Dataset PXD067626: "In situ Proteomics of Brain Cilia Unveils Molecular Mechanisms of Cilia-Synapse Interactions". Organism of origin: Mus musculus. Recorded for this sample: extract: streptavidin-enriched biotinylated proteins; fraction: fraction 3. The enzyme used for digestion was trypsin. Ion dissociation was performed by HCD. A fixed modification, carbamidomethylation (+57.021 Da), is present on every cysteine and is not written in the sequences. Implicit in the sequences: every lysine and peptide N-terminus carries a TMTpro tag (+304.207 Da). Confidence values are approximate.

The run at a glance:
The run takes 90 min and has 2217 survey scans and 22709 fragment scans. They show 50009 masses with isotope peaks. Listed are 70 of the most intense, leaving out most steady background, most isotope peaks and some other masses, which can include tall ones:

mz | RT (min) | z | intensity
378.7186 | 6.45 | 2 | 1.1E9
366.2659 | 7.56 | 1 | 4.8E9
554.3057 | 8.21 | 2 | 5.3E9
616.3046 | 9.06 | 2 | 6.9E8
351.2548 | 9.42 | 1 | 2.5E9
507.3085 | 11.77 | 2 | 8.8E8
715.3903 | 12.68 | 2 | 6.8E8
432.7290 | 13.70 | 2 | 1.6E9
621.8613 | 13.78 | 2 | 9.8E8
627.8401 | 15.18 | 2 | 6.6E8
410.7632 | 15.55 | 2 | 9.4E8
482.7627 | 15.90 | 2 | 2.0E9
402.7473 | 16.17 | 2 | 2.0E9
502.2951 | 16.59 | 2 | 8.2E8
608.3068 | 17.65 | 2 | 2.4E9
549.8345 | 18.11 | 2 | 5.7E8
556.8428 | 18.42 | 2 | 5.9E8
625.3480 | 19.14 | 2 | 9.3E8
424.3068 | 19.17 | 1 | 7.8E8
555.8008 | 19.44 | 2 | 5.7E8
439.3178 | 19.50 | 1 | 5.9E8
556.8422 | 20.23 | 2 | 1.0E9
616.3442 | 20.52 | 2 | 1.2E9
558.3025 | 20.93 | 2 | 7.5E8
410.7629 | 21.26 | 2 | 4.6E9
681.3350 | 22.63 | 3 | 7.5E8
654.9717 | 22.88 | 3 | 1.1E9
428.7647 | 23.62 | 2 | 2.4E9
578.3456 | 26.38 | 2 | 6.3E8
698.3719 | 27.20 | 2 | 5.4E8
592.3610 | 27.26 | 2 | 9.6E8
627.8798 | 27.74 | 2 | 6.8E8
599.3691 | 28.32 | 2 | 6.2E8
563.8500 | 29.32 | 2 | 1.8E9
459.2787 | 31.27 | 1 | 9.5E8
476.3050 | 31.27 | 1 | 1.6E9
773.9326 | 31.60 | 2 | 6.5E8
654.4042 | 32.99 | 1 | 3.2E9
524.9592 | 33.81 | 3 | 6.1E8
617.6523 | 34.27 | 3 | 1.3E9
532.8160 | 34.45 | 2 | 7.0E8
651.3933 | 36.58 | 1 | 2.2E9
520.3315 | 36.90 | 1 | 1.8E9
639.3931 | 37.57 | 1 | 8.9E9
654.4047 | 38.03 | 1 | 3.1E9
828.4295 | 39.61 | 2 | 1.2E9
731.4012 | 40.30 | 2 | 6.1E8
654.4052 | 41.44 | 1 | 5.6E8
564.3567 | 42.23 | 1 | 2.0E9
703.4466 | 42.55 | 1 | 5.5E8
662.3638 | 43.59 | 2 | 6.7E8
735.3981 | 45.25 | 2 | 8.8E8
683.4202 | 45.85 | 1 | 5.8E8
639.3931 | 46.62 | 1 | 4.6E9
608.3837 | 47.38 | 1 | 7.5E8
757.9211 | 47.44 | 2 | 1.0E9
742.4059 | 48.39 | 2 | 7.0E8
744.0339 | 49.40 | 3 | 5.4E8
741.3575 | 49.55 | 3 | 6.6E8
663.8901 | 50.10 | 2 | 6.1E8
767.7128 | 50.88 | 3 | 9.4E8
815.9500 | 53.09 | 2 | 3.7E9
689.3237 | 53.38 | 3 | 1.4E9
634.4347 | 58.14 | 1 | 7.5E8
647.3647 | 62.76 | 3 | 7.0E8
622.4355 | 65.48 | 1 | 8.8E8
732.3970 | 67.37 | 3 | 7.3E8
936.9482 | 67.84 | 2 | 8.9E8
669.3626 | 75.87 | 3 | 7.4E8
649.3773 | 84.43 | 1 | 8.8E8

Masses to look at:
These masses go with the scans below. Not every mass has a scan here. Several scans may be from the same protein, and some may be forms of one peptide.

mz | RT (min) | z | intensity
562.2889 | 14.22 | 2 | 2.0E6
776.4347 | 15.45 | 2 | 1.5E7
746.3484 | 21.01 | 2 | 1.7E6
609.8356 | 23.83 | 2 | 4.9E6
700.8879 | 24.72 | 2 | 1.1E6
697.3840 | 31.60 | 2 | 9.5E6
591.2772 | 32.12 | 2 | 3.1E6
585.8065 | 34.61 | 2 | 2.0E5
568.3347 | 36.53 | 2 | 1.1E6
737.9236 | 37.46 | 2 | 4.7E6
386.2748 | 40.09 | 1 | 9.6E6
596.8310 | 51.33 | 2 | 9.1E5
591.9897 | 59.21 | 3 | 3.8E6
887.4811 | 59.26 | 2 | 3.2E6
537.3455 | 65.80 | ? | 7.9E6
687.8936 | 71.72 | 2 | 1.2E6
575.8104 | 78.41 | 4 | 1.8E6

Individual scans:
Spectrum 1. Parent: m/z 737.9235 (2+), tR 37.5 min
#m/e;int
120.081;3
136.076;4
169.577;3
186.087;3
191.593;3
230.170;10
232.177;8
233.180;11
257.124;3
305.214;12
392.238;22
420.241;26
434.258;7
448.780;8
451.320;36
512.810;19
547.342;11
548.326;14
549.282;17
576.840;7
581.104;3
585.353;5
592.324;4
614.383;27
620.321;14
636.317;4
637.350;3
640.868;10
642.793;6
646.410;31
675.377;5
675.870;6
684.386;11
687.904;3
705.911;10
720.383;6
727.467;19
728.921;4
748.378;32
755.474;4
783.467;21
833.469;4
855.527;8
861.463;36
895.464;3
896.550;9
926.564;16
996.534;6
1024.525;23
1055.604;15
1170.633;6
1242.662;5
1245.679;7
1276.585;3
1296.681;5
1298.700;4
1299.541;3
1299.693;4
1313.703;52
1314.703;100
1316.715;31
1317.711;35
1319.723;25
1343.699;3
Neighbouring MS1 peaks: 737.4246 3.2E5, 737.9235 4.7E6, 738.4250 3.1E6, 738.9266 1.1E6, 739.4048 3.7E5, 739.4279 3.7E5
Ion assignments:
* 451.320 = y1
* 614.383 = y2
* 727.467 = y3
* 855.527 = y4
* 926.564 = y5
* 1055.604 = y6
* 420.241 = b1
* 549.282 = b2
* 620.321 = b3
* 748.378 = b4
* 861.463 = b5
* 1024.525 = b6
* 592.324 = a3
* 720.383 = a4
* 833.469 = a5
* 996.534 = a6
* 728.921 = precursor-H2O++
* 136.076 = Imm-Y
* 305.214 = intact tag
Candidate: DEAQLYK (confident, 99%)
From: Exocyst complex component 3 (Exoc3, Q6KAR6)

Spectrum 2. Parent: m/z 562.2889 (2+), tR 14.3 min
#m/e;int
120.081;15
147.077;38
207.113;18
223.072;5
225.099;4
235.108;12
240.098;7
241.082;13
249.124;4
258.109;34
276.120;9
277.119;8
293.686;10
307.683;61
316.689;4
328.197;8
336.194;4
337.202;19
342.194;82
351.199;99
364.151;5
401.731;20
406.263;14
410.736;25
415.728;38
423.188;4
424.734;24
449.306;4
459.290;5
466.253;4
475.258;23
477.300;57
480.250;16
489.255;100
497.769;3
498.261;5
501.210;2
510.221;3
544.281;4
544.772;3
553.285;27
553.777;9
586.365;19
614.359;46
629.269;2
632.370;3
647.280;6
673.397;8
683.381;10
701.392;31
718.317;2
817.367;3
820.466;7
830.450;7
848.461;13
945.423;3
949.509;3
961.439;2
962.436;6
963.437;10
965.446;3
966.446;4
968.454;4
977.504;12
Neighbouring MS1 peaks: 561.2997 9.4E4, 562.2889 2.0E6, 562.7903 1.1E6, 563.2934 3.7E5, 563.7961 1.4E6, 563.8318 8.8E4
Ion assignments:
* 147.077 = y1
* 276.120 = y2
* 423.188 = y3
* 510.221 = y4
* 647.280 = y5
* 718.317 = y6
* 406.263 = b1
* 477.300 = b2
* 614.359 = b3
* 701.392 = b4
* 351.199 = b4++
* 848.461 = b5
* 424.734 = b5++
* 977.504 = b6
* 489.255 = b6++
* 258.109 = y2-H2O
* 629.269 = y5-H2O
* 459.290 = b2-H2O
* 683.381 = b4-H2O
* 342.194 = b4-H2O++
* 830.450 = b5-H2O
* 415.728 = b5-H2O++
* 480.250 = b6-H2O++
* 449.306 = a2
* 586.365 = a3
* 673.397 = a4
* 820.466 = a5
* 949.509 = a6
* 553.285 = precursor-H2O++
* 553.777 = precursor-NH3++
* 207.113 = int SF-CO
* 225.099 = int HS
* 235.108 = int SF
* 249.124 = int FE-CO
* 277.119 = int FE
* 364.151 = int SFE
* 501.210 = int HSFE
* 120.081 = Imm-F
Candidate: TAHSFEQ (confident, 99%)
From: Serine/threonine-protein kinase DCLK1 (Dclk1, Q9JLM8) (or a close relative)

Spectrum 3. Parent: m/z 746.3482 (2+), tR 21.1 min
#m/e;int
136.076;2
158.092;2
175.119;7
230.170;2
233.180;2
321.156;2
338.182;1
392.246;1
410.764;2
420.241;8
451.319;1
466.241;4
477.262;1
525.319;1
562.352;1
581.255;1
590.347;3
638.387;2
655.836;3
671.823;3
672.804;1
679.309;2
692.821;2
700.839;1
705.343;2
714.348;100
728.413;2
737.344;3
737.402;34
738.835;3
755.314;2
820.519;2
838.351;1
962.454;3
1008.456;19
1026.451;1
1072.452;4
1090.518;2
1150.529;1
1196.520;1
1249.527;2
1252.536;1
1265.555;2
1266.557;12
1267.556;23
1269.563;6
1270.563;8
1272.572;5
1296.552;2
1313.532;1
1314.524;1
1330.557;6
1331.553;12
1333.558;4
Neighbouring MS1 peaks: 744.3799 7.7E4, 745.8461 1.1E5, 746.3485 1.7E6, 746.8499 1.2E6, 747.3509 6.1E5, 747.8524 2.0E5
Ion assignments:
* 175.119 = y1
* 338.182 = y2
* 466.241 = y3
* 755.314 = y5
* 1072.452 = y8
* 420.241 = b1
* 477.262 = b2
* 590.347 = b3
* 1026.451 = b6
* 158.092 = y1-NH3
* 321.156 = y2-NH3
* 838.351 = y6-CH4SO
* 1008.456 = y8-CH4SO
* 962.454 = b6-CH4SO
* 1090.518 = b7-CH4SO
* 392.246 = a1
* 562.352 = a3
* 714.348 = precursor-CH4SO++
* 737.344 = precursor-H2O++
* 136.076 = Imm-Y
Candidate: DGLM(+15.99)CEQYR (confident, 99%)
From: Exocyst complex component 3 (Exoc3, Q6KAR6)

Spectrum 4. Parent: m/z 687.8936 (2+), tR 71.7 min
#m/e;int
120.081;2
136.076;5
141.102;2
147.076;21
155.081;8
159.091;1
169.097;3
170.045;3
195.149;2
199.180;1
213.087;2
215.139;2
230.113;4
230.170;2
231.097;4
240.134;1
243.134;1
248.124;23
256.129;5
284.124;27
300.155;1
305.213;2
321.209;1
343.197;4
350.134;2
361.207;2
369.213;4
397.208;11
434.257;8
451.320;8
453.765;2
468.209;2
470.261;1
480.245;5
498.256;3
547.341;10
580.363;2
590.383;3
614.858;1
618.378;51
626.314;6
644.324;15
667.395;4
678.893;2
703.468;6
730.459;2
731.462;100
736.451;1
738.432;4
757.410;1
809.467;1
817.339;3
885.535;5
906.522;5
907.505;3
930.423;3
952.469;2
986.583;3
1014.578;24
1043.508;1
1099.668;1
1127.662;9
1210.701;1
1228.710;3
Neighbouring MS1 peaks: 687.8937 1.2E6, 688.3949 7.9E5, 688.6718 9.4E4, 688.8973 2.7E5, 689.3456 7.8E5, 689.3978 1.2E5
Ion assignments:
* 147.076 = y1
* 248.124 = y2
* 361.207 = y3
* 644.324 = y6
* 757.410 = y7
* 434.257 = b1
* 547.341 = b2
* 618.378 = b3
* 731.462 = b4
* 885.535 = b6
* 1014.578 = b7
* 1127.662 = b8
* 1228.710 = b9
* 230.113 = y2-H2O
* 231.097 = y2-NH3
* 343.197 = y3-H2O
* 626.314 = y6-H2O
* 1210.701 = b9-H2O
* 590.383 = a3
* 703.468 = a4
* 986.583 = a7
* 1099.668 = a8
* 678.893 = precursor-H2O++
* 155.081 = int PG
* 215.139 = int LT
* 243.134 = int EL
* 284.124 = int PGE
* 300.155 = int GEL
* 397.208 = int LPGE
* 498.256 = int PGELT
* 305.213 = intact tag
Candidate: ELALPGELTQ (confident, 99%)
From: Vacuolar protein sorting-associated protein 26A (Vps26a, P40336)

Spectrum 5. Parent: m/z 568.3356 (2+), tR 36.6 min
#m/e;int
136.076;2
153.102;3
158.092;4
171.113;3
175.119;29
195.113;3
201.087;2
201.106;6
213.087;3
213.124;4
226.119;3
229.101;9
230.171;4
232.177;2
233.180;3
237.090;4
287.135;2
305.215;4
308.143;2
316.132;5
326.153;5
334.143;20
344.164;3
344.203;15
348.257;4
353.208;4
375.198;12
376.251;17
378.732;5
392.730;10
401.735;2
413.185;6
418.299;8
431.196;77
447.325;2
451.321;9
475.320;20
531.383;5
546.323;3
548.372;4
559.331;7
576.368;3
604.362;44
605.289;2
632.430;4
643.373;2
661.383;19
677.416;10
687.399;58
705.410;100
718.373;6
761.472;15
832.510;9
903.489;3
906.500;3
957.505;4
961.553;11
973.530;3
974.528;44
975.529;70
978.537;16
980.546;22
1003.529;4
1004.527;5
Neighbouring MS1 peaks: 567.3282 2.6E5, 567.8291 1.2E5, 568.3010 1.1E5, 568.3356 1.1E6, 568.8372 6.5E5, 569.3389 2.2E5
Ion assignments:
* 175.119 = y1
* 375.198 = y3
* 718.373 = y6
* 418.299 = b1
* 632.430 = b3
* 761.472 = b4
* 832.510 = b5
* 961.553 = b6
* 158.092 = y1-NH3
* 287.135 = y2-NH3
* 559.331 = precursor-H2O++
* 305.215 = intact tag
Candidate: LTIEAER (leaning, 80%); LITEAER (doubtful, 10%)
Two adjacent residues could be the other way round.
From: Coiled-coil domain-containing protein 50 (Ccdc50, Q810U5), if the peptide is right

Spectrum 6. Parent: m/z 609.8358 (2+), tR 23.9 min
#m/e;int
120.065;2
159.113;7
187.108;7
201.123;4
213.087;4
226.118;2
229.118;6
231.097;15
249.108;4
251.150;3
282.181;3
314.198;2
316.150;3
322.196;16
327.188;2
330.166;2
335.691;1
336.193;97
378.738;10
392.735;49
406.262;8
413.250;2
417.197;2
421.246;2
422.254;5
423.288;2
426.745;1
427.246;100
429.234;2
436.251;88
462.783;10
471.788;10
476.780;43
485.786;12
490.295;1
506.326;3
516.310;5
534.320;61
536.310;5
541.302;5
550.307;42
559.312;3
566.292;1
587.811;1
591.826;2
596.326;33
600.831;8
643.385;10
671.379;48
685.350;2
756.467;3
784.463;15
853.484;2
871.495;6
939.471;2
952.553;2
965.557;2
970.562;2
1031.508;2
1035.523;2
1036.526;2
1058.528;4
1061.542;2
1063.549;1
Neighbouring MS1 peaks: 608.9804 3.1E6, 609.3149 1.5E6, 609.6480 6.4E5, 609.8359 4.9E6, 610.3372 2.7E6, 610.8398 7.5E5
Ion assignments:
* 120.065 = y1
* 249.108 = y2
* 685.350 = y6
* 406.262 = b1
* 534.320 = b2
* 671.379 = b3
* 784.463 = b4
* 392.735 = b4++
* 871.495 = b5
* 436.251 = b5++
* 970.562 = b6
* 485.786 = b6++
* 550.307 = b7++
* 231.097 = y2-H2O
* 330.166 = y3-H2O
* 417.197 = y4-H2O
* 516.310 = b2-H2O
* 853.484 = b5-H2O
* 427.246 = b5-H2O++
* 952.553 = b6-H2O
* 476.780 = b6-H2O++
* 541.302 = b7-H2O++
* 506.326 = a2
* 643.385 = a3
* 756.467 = a4
* 600.831 = precursor-H2O++
* 159.113 = int SV-CO
* 187.108 = int SV
* 201.123 = int LS
* 229.118 = int VE
* 251.150 = int HL
* 316.150 = int SVE
* 429.234 = int LSVE
Candidate: TQHLSVET (confident, 99%)
From: Mitochondrial chaperone BCS1 (Bcs1l, Q9CZP5)

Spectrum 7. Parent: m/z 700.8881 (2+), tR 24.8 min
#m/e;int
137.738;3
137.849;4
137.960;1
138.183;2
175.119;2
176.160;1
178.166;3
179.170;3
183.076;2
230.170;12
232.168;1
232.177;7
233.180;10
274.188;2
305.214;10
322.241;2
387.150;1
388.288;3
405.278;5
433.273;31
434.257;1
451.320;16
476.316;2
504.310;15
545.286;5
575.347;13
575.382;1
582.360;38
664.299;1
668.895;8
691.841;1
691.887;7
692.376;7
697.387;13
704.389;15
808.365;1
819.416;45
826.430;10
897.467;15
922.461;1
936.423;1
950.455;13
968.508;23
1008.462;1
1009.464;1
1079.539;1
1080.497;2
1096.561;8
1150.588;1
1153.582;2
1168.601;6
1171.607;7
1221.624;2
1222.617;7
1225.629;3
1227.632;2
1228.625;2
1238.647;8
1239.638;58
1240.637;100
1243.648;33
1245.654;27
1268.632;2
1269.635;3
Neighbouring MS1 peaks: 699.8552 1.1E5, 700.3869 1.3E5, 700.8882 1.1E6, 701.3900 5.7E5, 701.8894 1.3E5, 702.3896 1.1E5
Ion assignments:
* 451.320 = y1
* 582.360 = y2
* 697.387 = y3
* 826.430 = y4
* 897.467 = y5
* 968.508 = y6
* 433.273 = b1
* 504.310 = b2
* 575.347 = b3
* 704.389 = b4
* 819.416 = b5
* 950.455 = b6
* 405.278 = a1
* 476.316 = a2
* 922.461 = a6
* 691.887 = precursor-H2O++
* 692.376 = precursor-NH3++
* 387.150 = int AAED
* 305.214 = intact tag
Candidate: QAAEDMK (confident, 99%)
From: Fatty acid desaturase 3 (Fads3, Q9JJE7)

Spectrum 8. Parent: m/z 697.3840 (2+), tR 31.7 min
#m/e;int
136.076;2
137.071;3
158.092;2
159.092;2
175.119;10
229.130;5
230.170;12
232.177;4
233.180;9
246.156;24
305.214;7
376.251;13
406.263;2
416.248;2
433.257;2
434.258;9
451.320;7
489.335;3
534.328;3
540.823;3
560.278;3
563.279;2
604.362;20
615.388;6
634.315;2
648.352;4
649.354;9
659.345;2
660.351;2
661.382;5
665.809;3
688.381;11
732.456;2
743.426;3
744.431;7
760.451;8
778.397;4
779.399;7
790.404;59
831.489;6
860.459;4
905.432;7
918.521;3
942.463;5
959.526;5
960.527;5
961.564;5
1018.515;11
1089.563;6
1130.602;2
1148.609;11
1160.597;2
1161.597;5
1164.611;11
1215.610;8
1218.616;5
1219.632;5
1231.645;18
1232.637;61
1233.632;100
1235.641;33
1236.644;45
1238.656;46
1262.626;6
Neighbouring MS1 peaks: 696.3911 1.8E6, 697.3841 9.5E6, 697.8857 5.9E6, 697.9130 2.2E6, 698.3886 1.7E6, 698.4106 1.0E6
Ion assignments:
* 175.119 = y1
* 246.156 = y2
* 563.279 = y5
* 634.315 = y6
* 790.404 = y8
* 905.432 = y9
* 1018.515 = y10
* 376.251 = b1
* 489.335 = b2
* 604.362 = b3
* 661.382 = b4
* 760.451 = b5
* 831.489 = b6
* 918.521 = b7
* 1148.609 = b9
* 158.092 = y1-NH3
* 229.130 = y2-NH3
* 1130.602 = b9-H2O
* 732.456 = a5
* 688.381 = precursor-H2O++
* 305.214 = intact tag
Candidate: ALDGVASTEAR (confident, 99%)
From: Mitochondrial chaperone BCS1 (Bcs1l, Q9CZP5)

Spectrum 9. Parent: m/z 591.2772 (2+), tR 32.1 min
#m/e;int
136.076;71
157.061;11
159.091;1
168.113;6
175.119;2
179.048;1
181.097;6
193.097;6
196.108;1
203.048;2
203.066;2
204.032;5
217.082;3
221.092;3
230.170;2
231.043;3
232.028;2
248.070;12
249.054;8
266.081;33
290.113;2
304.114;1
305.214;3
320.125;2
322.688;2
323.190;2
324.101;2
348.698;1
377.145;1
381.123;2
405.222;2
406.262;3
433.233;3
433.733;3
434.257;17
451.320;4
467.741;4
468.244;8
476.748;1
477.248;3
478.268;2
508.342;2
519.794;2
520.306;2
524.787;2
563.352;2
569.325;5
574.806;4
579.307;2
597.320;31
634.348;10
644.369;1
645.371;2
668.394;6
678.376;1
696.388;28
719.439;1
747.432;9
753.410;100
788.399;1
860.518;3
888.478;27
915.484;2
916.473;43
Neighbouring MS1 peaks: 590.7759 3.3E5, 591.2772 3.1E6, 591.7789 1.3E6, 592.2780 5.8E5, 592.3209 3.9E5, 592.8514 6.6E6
Ion assignments:
* 266.081 = y2
* 434.257 = b1
* 597.320 = b2
* 696.388 = b3
* 753.410 = b4
* 916.473 = b5
* 248.070 = y2-H2O
* 579.307 = b2-H2O
* 678.376 = b3-H2O
* 406.262 = a1
* 569.325 = a2
* 668.394 = a3
* 888.478 = a5
* 193.097 = int GY-CO
* 221.092 = int GY
* 324.101 = int YC
* 381.123 = int GYC
* 136.076 = Imm-Y
* 305.214 = intact tag
Candidate: EYVGYCS (fairly confident, 95%)
From: Mitochondrial chaperone BCS1 (Bcs1l, Q9CZP5)

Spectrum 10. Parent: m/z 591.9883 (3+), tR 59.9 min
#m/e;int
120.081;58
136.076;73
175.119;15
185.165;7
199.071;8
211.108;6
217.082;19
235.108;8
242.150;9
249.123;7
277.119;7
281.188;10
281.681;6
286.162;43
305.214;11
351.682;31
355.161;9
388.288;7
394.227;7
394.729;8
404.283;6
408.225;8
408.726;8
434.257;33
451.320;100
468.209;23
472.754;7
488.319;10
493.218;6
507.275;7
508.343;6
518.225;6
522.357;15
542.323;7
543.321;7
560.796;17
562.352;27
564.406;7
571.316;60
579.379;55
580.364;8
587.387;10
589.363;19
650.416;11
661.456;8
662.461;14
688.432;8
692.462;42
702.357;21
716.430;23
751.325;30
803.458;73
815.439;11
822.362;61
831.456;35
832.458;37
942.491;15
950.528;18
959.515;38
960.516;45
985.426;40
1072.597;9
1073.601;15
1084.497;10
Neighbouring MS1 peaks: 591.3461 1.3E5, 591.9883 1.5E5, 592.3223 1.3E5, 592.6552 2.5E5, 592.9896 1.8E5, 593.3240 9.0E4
Ion assignments:
* 175.119 = y1
* 488.319 = y4
* 587.387 = y5
* 716.430 = y6
* 831.456 = y7
* 959.515 = y8
* 1072.597 = y9
* 434.257 = b1
* 571.316 = b2
* 286.162 = b2++
* 702.357 = b3
* 351.682 = b3++
* 815.439 = b4
* 408.225 = b4++
* 942.491 = y8-NH3
* 543.321 = a2
* 305.214 = intact tag
* 832.458 = y7 M+1
* 960.516 = y8 M+1
Candidate: EHMIQN(+0.98)EVSILR (confident, 99%)
From: Serine/threonine-protein kinase DCLK1 (Dclk1, Q9JLM8)

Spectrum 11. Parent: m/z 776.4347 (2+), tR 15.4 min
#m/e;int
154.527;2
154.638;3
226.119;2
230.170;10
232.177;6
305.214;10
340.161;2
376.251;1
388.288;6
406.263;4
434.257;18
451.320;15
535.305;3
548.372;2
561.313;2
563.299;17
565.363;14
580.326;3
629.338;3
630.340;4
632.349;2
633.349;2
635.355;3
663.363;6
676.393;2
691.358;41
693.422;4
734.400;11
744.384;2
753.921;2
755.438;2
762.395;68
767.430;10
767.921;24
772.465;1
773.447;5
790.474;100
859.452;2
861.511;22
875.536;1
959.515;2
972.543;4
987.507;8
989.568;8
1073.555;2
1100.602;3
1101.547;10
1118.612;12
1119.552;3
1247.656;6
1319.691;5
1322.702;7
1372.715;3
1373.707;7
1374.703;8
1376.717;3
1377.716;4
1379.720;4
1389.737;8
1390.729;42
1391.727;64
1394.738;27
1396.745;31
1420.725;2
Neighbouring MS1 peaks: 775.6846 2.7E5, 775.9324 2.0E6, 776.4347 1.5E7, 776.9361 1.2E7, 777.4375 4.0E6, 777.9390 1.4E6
Ion assignments:
* 451.320 = y1
* 565.363 = y2
* 693.422 = y3
* 790.474 = y4
* 861.511 = y5
* 989.568 = y6
* 1118.612 = y7
* 434.257 = b1
* 563.299 = b2
* 691.358 = b3
* 762.395 = b4
* 859.452 = b5
* 987.507 = b6
* 1101.547 = b7
* 676.393 = y3-NH3
* 772.465 = y4-H2O
* 773.447 = y4-NH3
* 972.543 = y6-NH3
* 1100.602 = y7-H2O
* 744.384 = b4-H2O
* 406.263 = a1
* 535.305 = a2
* 663.363 = a3
* 734.400 = a4
* 959.515 = a6
* 1073.555 = a7
* 767.430 = precursor-H2O++
* 767.921 = precursor-NH3++
* 226.119 = int PQ
* 340.161 = int PQN
* 305.214 = intact tag
Candidate: EEQAPQNK (confident, 99%)
From: L-lactate dehydrogenase A chain (Ldha, P06151)

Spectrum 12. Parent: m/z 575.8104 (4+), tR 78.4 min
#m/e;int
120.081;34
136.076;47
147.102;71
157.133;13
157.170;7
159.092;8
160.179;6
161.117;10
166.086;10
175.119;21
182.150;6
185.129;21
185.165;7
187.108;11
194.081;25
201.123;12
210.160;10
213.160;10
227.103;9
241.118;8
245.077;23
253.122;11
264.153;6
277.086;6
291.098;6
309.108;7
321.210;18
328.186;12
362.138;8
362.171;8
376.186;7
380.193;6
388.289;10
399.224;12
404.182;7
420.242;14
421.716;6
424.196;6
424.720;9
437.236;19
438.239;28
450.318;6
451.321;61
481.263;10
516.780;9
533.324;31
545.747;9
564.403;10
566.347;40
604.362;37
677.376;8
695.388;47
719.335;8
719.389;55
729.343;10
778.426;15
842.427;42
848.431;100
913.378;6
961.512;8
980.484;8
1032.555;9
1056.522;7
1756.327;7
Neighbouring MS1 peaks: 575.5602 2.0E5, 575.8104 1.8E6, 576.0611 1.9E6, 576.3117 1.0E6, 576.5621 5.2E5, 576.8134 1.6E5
Ion assignments:
* 451.321 = y1
* 566.347 = y2
* 695.388 = y3
* 842.427 = y4
* 421.716 = y4++
* 1056.522 = y6
* 420.242 = b1
* 533.324 = b2
* 604.362 = b3
* 719.389 = b4
* 848.431 = b5
* 961.512 = b6
* 1032.555 = b7
* 677.376 = y3-H2O
* 778.426 = y4-CH4SO
* 157.133 = int LA-CO
* 185.129 = int LA
* 185.165 = int LV-CO
* 213.160 = int LV
* 245.077 = int DE
* 277.086 = int M(+15.99)E
* 328.186 = int LVD
* 362.138 = int DVM(+15.99)
* 399.224 = int ALVD
Candidate: DLADELALVDVM(+15.99)EDK (confident, 99%)
From: L-lactate dehydrogenase A chain (Ldha, P06151)

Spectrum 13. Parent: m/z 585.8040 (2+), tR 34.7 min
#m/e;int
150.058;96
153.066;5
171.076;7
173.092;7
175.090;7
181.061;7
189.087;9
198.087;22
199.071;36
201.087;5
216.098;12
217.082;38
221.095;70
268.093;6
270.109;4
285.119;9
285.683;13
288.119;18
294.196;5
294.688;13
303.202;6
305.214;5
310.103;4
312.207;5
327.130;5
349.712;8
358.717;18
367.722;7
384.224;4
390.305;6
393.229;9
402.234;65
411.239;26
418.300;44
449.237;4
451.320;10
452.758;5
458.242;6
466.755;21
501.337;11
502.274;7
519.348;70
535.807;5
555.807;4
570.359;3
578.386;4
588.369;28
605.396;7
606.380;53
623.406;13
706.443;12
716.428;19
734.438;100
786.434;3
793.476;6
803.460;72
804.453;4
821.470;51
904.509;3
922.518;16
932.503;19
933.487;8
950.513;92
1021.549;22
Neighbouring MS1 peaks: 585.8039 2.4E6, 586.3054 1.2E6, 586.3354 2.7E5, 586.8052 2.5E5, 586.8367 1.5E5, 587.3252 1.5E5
Ion assignments:
* 150.058 = y1
* 221.095 = y2
* 418.300 = b1
* 519.348 = b2
* 606.380 = b3
* 734.438 = b4
* 821.470 = b5
* 950.513 = b6
* 1021.549 = b7
* 501.337 = b2-H2O
* 588.369 = b3-H2O
* 716.428 = b4-H2O
* 803.460 = b5-H2O
* 932.503 = b6-H2O
* 933.487 = b6-NH3
* 390.305 = a1
* 578.386 = a3
* 706.443 = a4
* 793.476 = a5
* 922.518 = a6
* 171.076 = int TS-H2O
* 173.092 = int EA-CO
* 189.087 = int TS
* 198.087 = int SQ-H2O
* 199.071 = int SE-H2O
* 201.087 = int EA
* 216.098 = int SQ
* 217.082 = int SE
* 270.109 = int SEA-H2O
* 288.119 = int SEA
* 305.214 = intact tag
Candidate: LTSQSEAM (confident, 99%)
From: Arf-GAP with GTPase, ANK repeat and PH domain-containing protein 1 (Agap1, E9Q3K3)

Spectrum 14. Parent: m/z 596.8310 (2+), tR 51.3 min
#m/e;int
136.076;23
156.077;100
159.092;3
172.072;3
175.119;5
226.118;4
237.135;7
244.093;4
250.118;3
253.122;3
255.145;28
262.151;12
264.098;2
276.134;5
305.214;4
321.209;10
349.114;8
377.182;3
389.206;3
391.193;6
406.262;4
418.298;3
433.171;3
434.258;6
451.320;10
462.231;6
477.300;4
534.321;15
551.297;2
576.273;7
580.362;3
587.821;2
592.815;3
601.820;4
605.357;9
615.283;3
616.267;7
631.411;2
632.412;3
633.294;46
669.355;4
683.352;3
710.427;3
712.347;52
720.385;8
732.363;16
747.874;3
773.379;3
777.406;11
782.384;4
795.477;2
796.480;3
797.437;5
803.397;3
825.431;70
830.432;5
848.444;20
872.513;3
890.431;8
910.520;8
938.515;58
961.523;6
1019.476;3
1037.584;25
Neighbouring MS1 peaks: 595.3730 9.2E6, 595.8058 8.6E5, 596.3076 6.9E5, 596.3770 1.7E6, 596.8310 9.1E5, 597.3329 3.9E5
Ion assignments:
* 156.077 = y1
* 255.145 = y2
* 434.258 = b1
* 712.347 = b3
* 825.431 = b4
* 938.515 = b5
* 1037.584 = b6
* 237.135 = y2-H2O
* 406.262 = a1
* 797.437 = a4
* 910.520 = a5
* 587.821 = precursor-H2O++
* 136.076 = Imm-Y
* 305.214 = intact tag
Candidate: EYDLIVH (fairly confident, 90%)
From: Vacuolar protein sorting-associated protein 26A (Vps26a, P40336)

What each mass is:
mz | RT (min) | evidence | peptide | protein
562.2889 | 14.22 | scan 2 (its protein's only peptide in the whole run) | TAHSFEQ | Dclk1 (or a close relative) (rests on one peptide)
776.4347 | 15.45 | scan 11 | EEQAPQNK | Ldha
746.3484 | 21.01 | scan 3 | DGLM(+15.99)CEQYR | Exoc3
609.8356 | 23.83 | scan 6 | TQHLSVET | Bcs1l
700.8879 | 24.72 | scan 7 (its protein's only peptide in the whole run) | QAAEDMK | Fads3 (rests on one peptide)
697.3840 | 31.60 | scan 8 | ALDGVASTEAR | Bcs1l
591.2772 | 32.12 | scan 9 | EYVGYCS | Bcs1l
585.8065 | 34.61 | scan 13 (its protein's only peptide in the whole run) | LTSQSEAM | Agap1 (rests on one peptide)
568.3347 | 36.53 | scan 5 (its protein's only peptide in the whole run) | LTIEAER (uncertain) | Ccdc50, if the peptide is right (rests on one peptide)
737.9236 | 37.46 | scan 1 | DEAQLYK | Exoc3
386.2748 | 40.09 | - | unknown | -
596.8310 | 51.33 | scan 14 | EYDLIVH | Vps26a
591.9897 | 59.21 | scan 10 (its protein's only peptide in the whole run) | EHMIQN(+0.98)EVSILR | Dclk1 (rests on one peptide)
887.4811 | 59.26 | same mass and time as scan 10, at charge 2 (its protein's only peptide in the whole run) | EHMIQN(+0.98)EVSILR | Dclk1 (rests on one peptide)
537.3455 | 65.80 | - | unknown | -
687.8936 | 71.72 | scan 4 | ELALPGELTQ | Vps26a
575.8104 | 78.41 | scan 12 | DLADELALVDVM(+15.99)EDK | Ldha

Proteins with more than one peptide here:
- Scans 1 and 3: 2 peptides of Exocyst complex component 3 (Exoc3, Q6KAR6). These scans cover residues 163-171 and 477-483 of its 755 residues.
- Scans 2 and 10: 2 peptides of Serine/threonine-protein kinase DCLK1 (Dclk1, Q9JLM8). These scans cover residues 209-215 and 446-457 of its 756 residues. 1 of the peptides could also come from a close relative.
- Scans 4 and 14: 2 peptides of Vacuolar protein sorting-associated protein 26A (Vps26a, P40336). These scans cover residues 94-103 and 146-152 of its 327 residues.
- Scans 6, 8 and 9: 3 peptides of Mitochondrial chaperone BCS1 (Bcs1l, Q9CZP5). These scans cover residues 74-81, 315-325 and 351-357 of its 418 residues.
- Scans 11 and 12: 2 peptides of L-lactate dehydrogenase A chain (Ldha, P06151). These scans cover residues 15-22 and 43-57 of its 332 residues.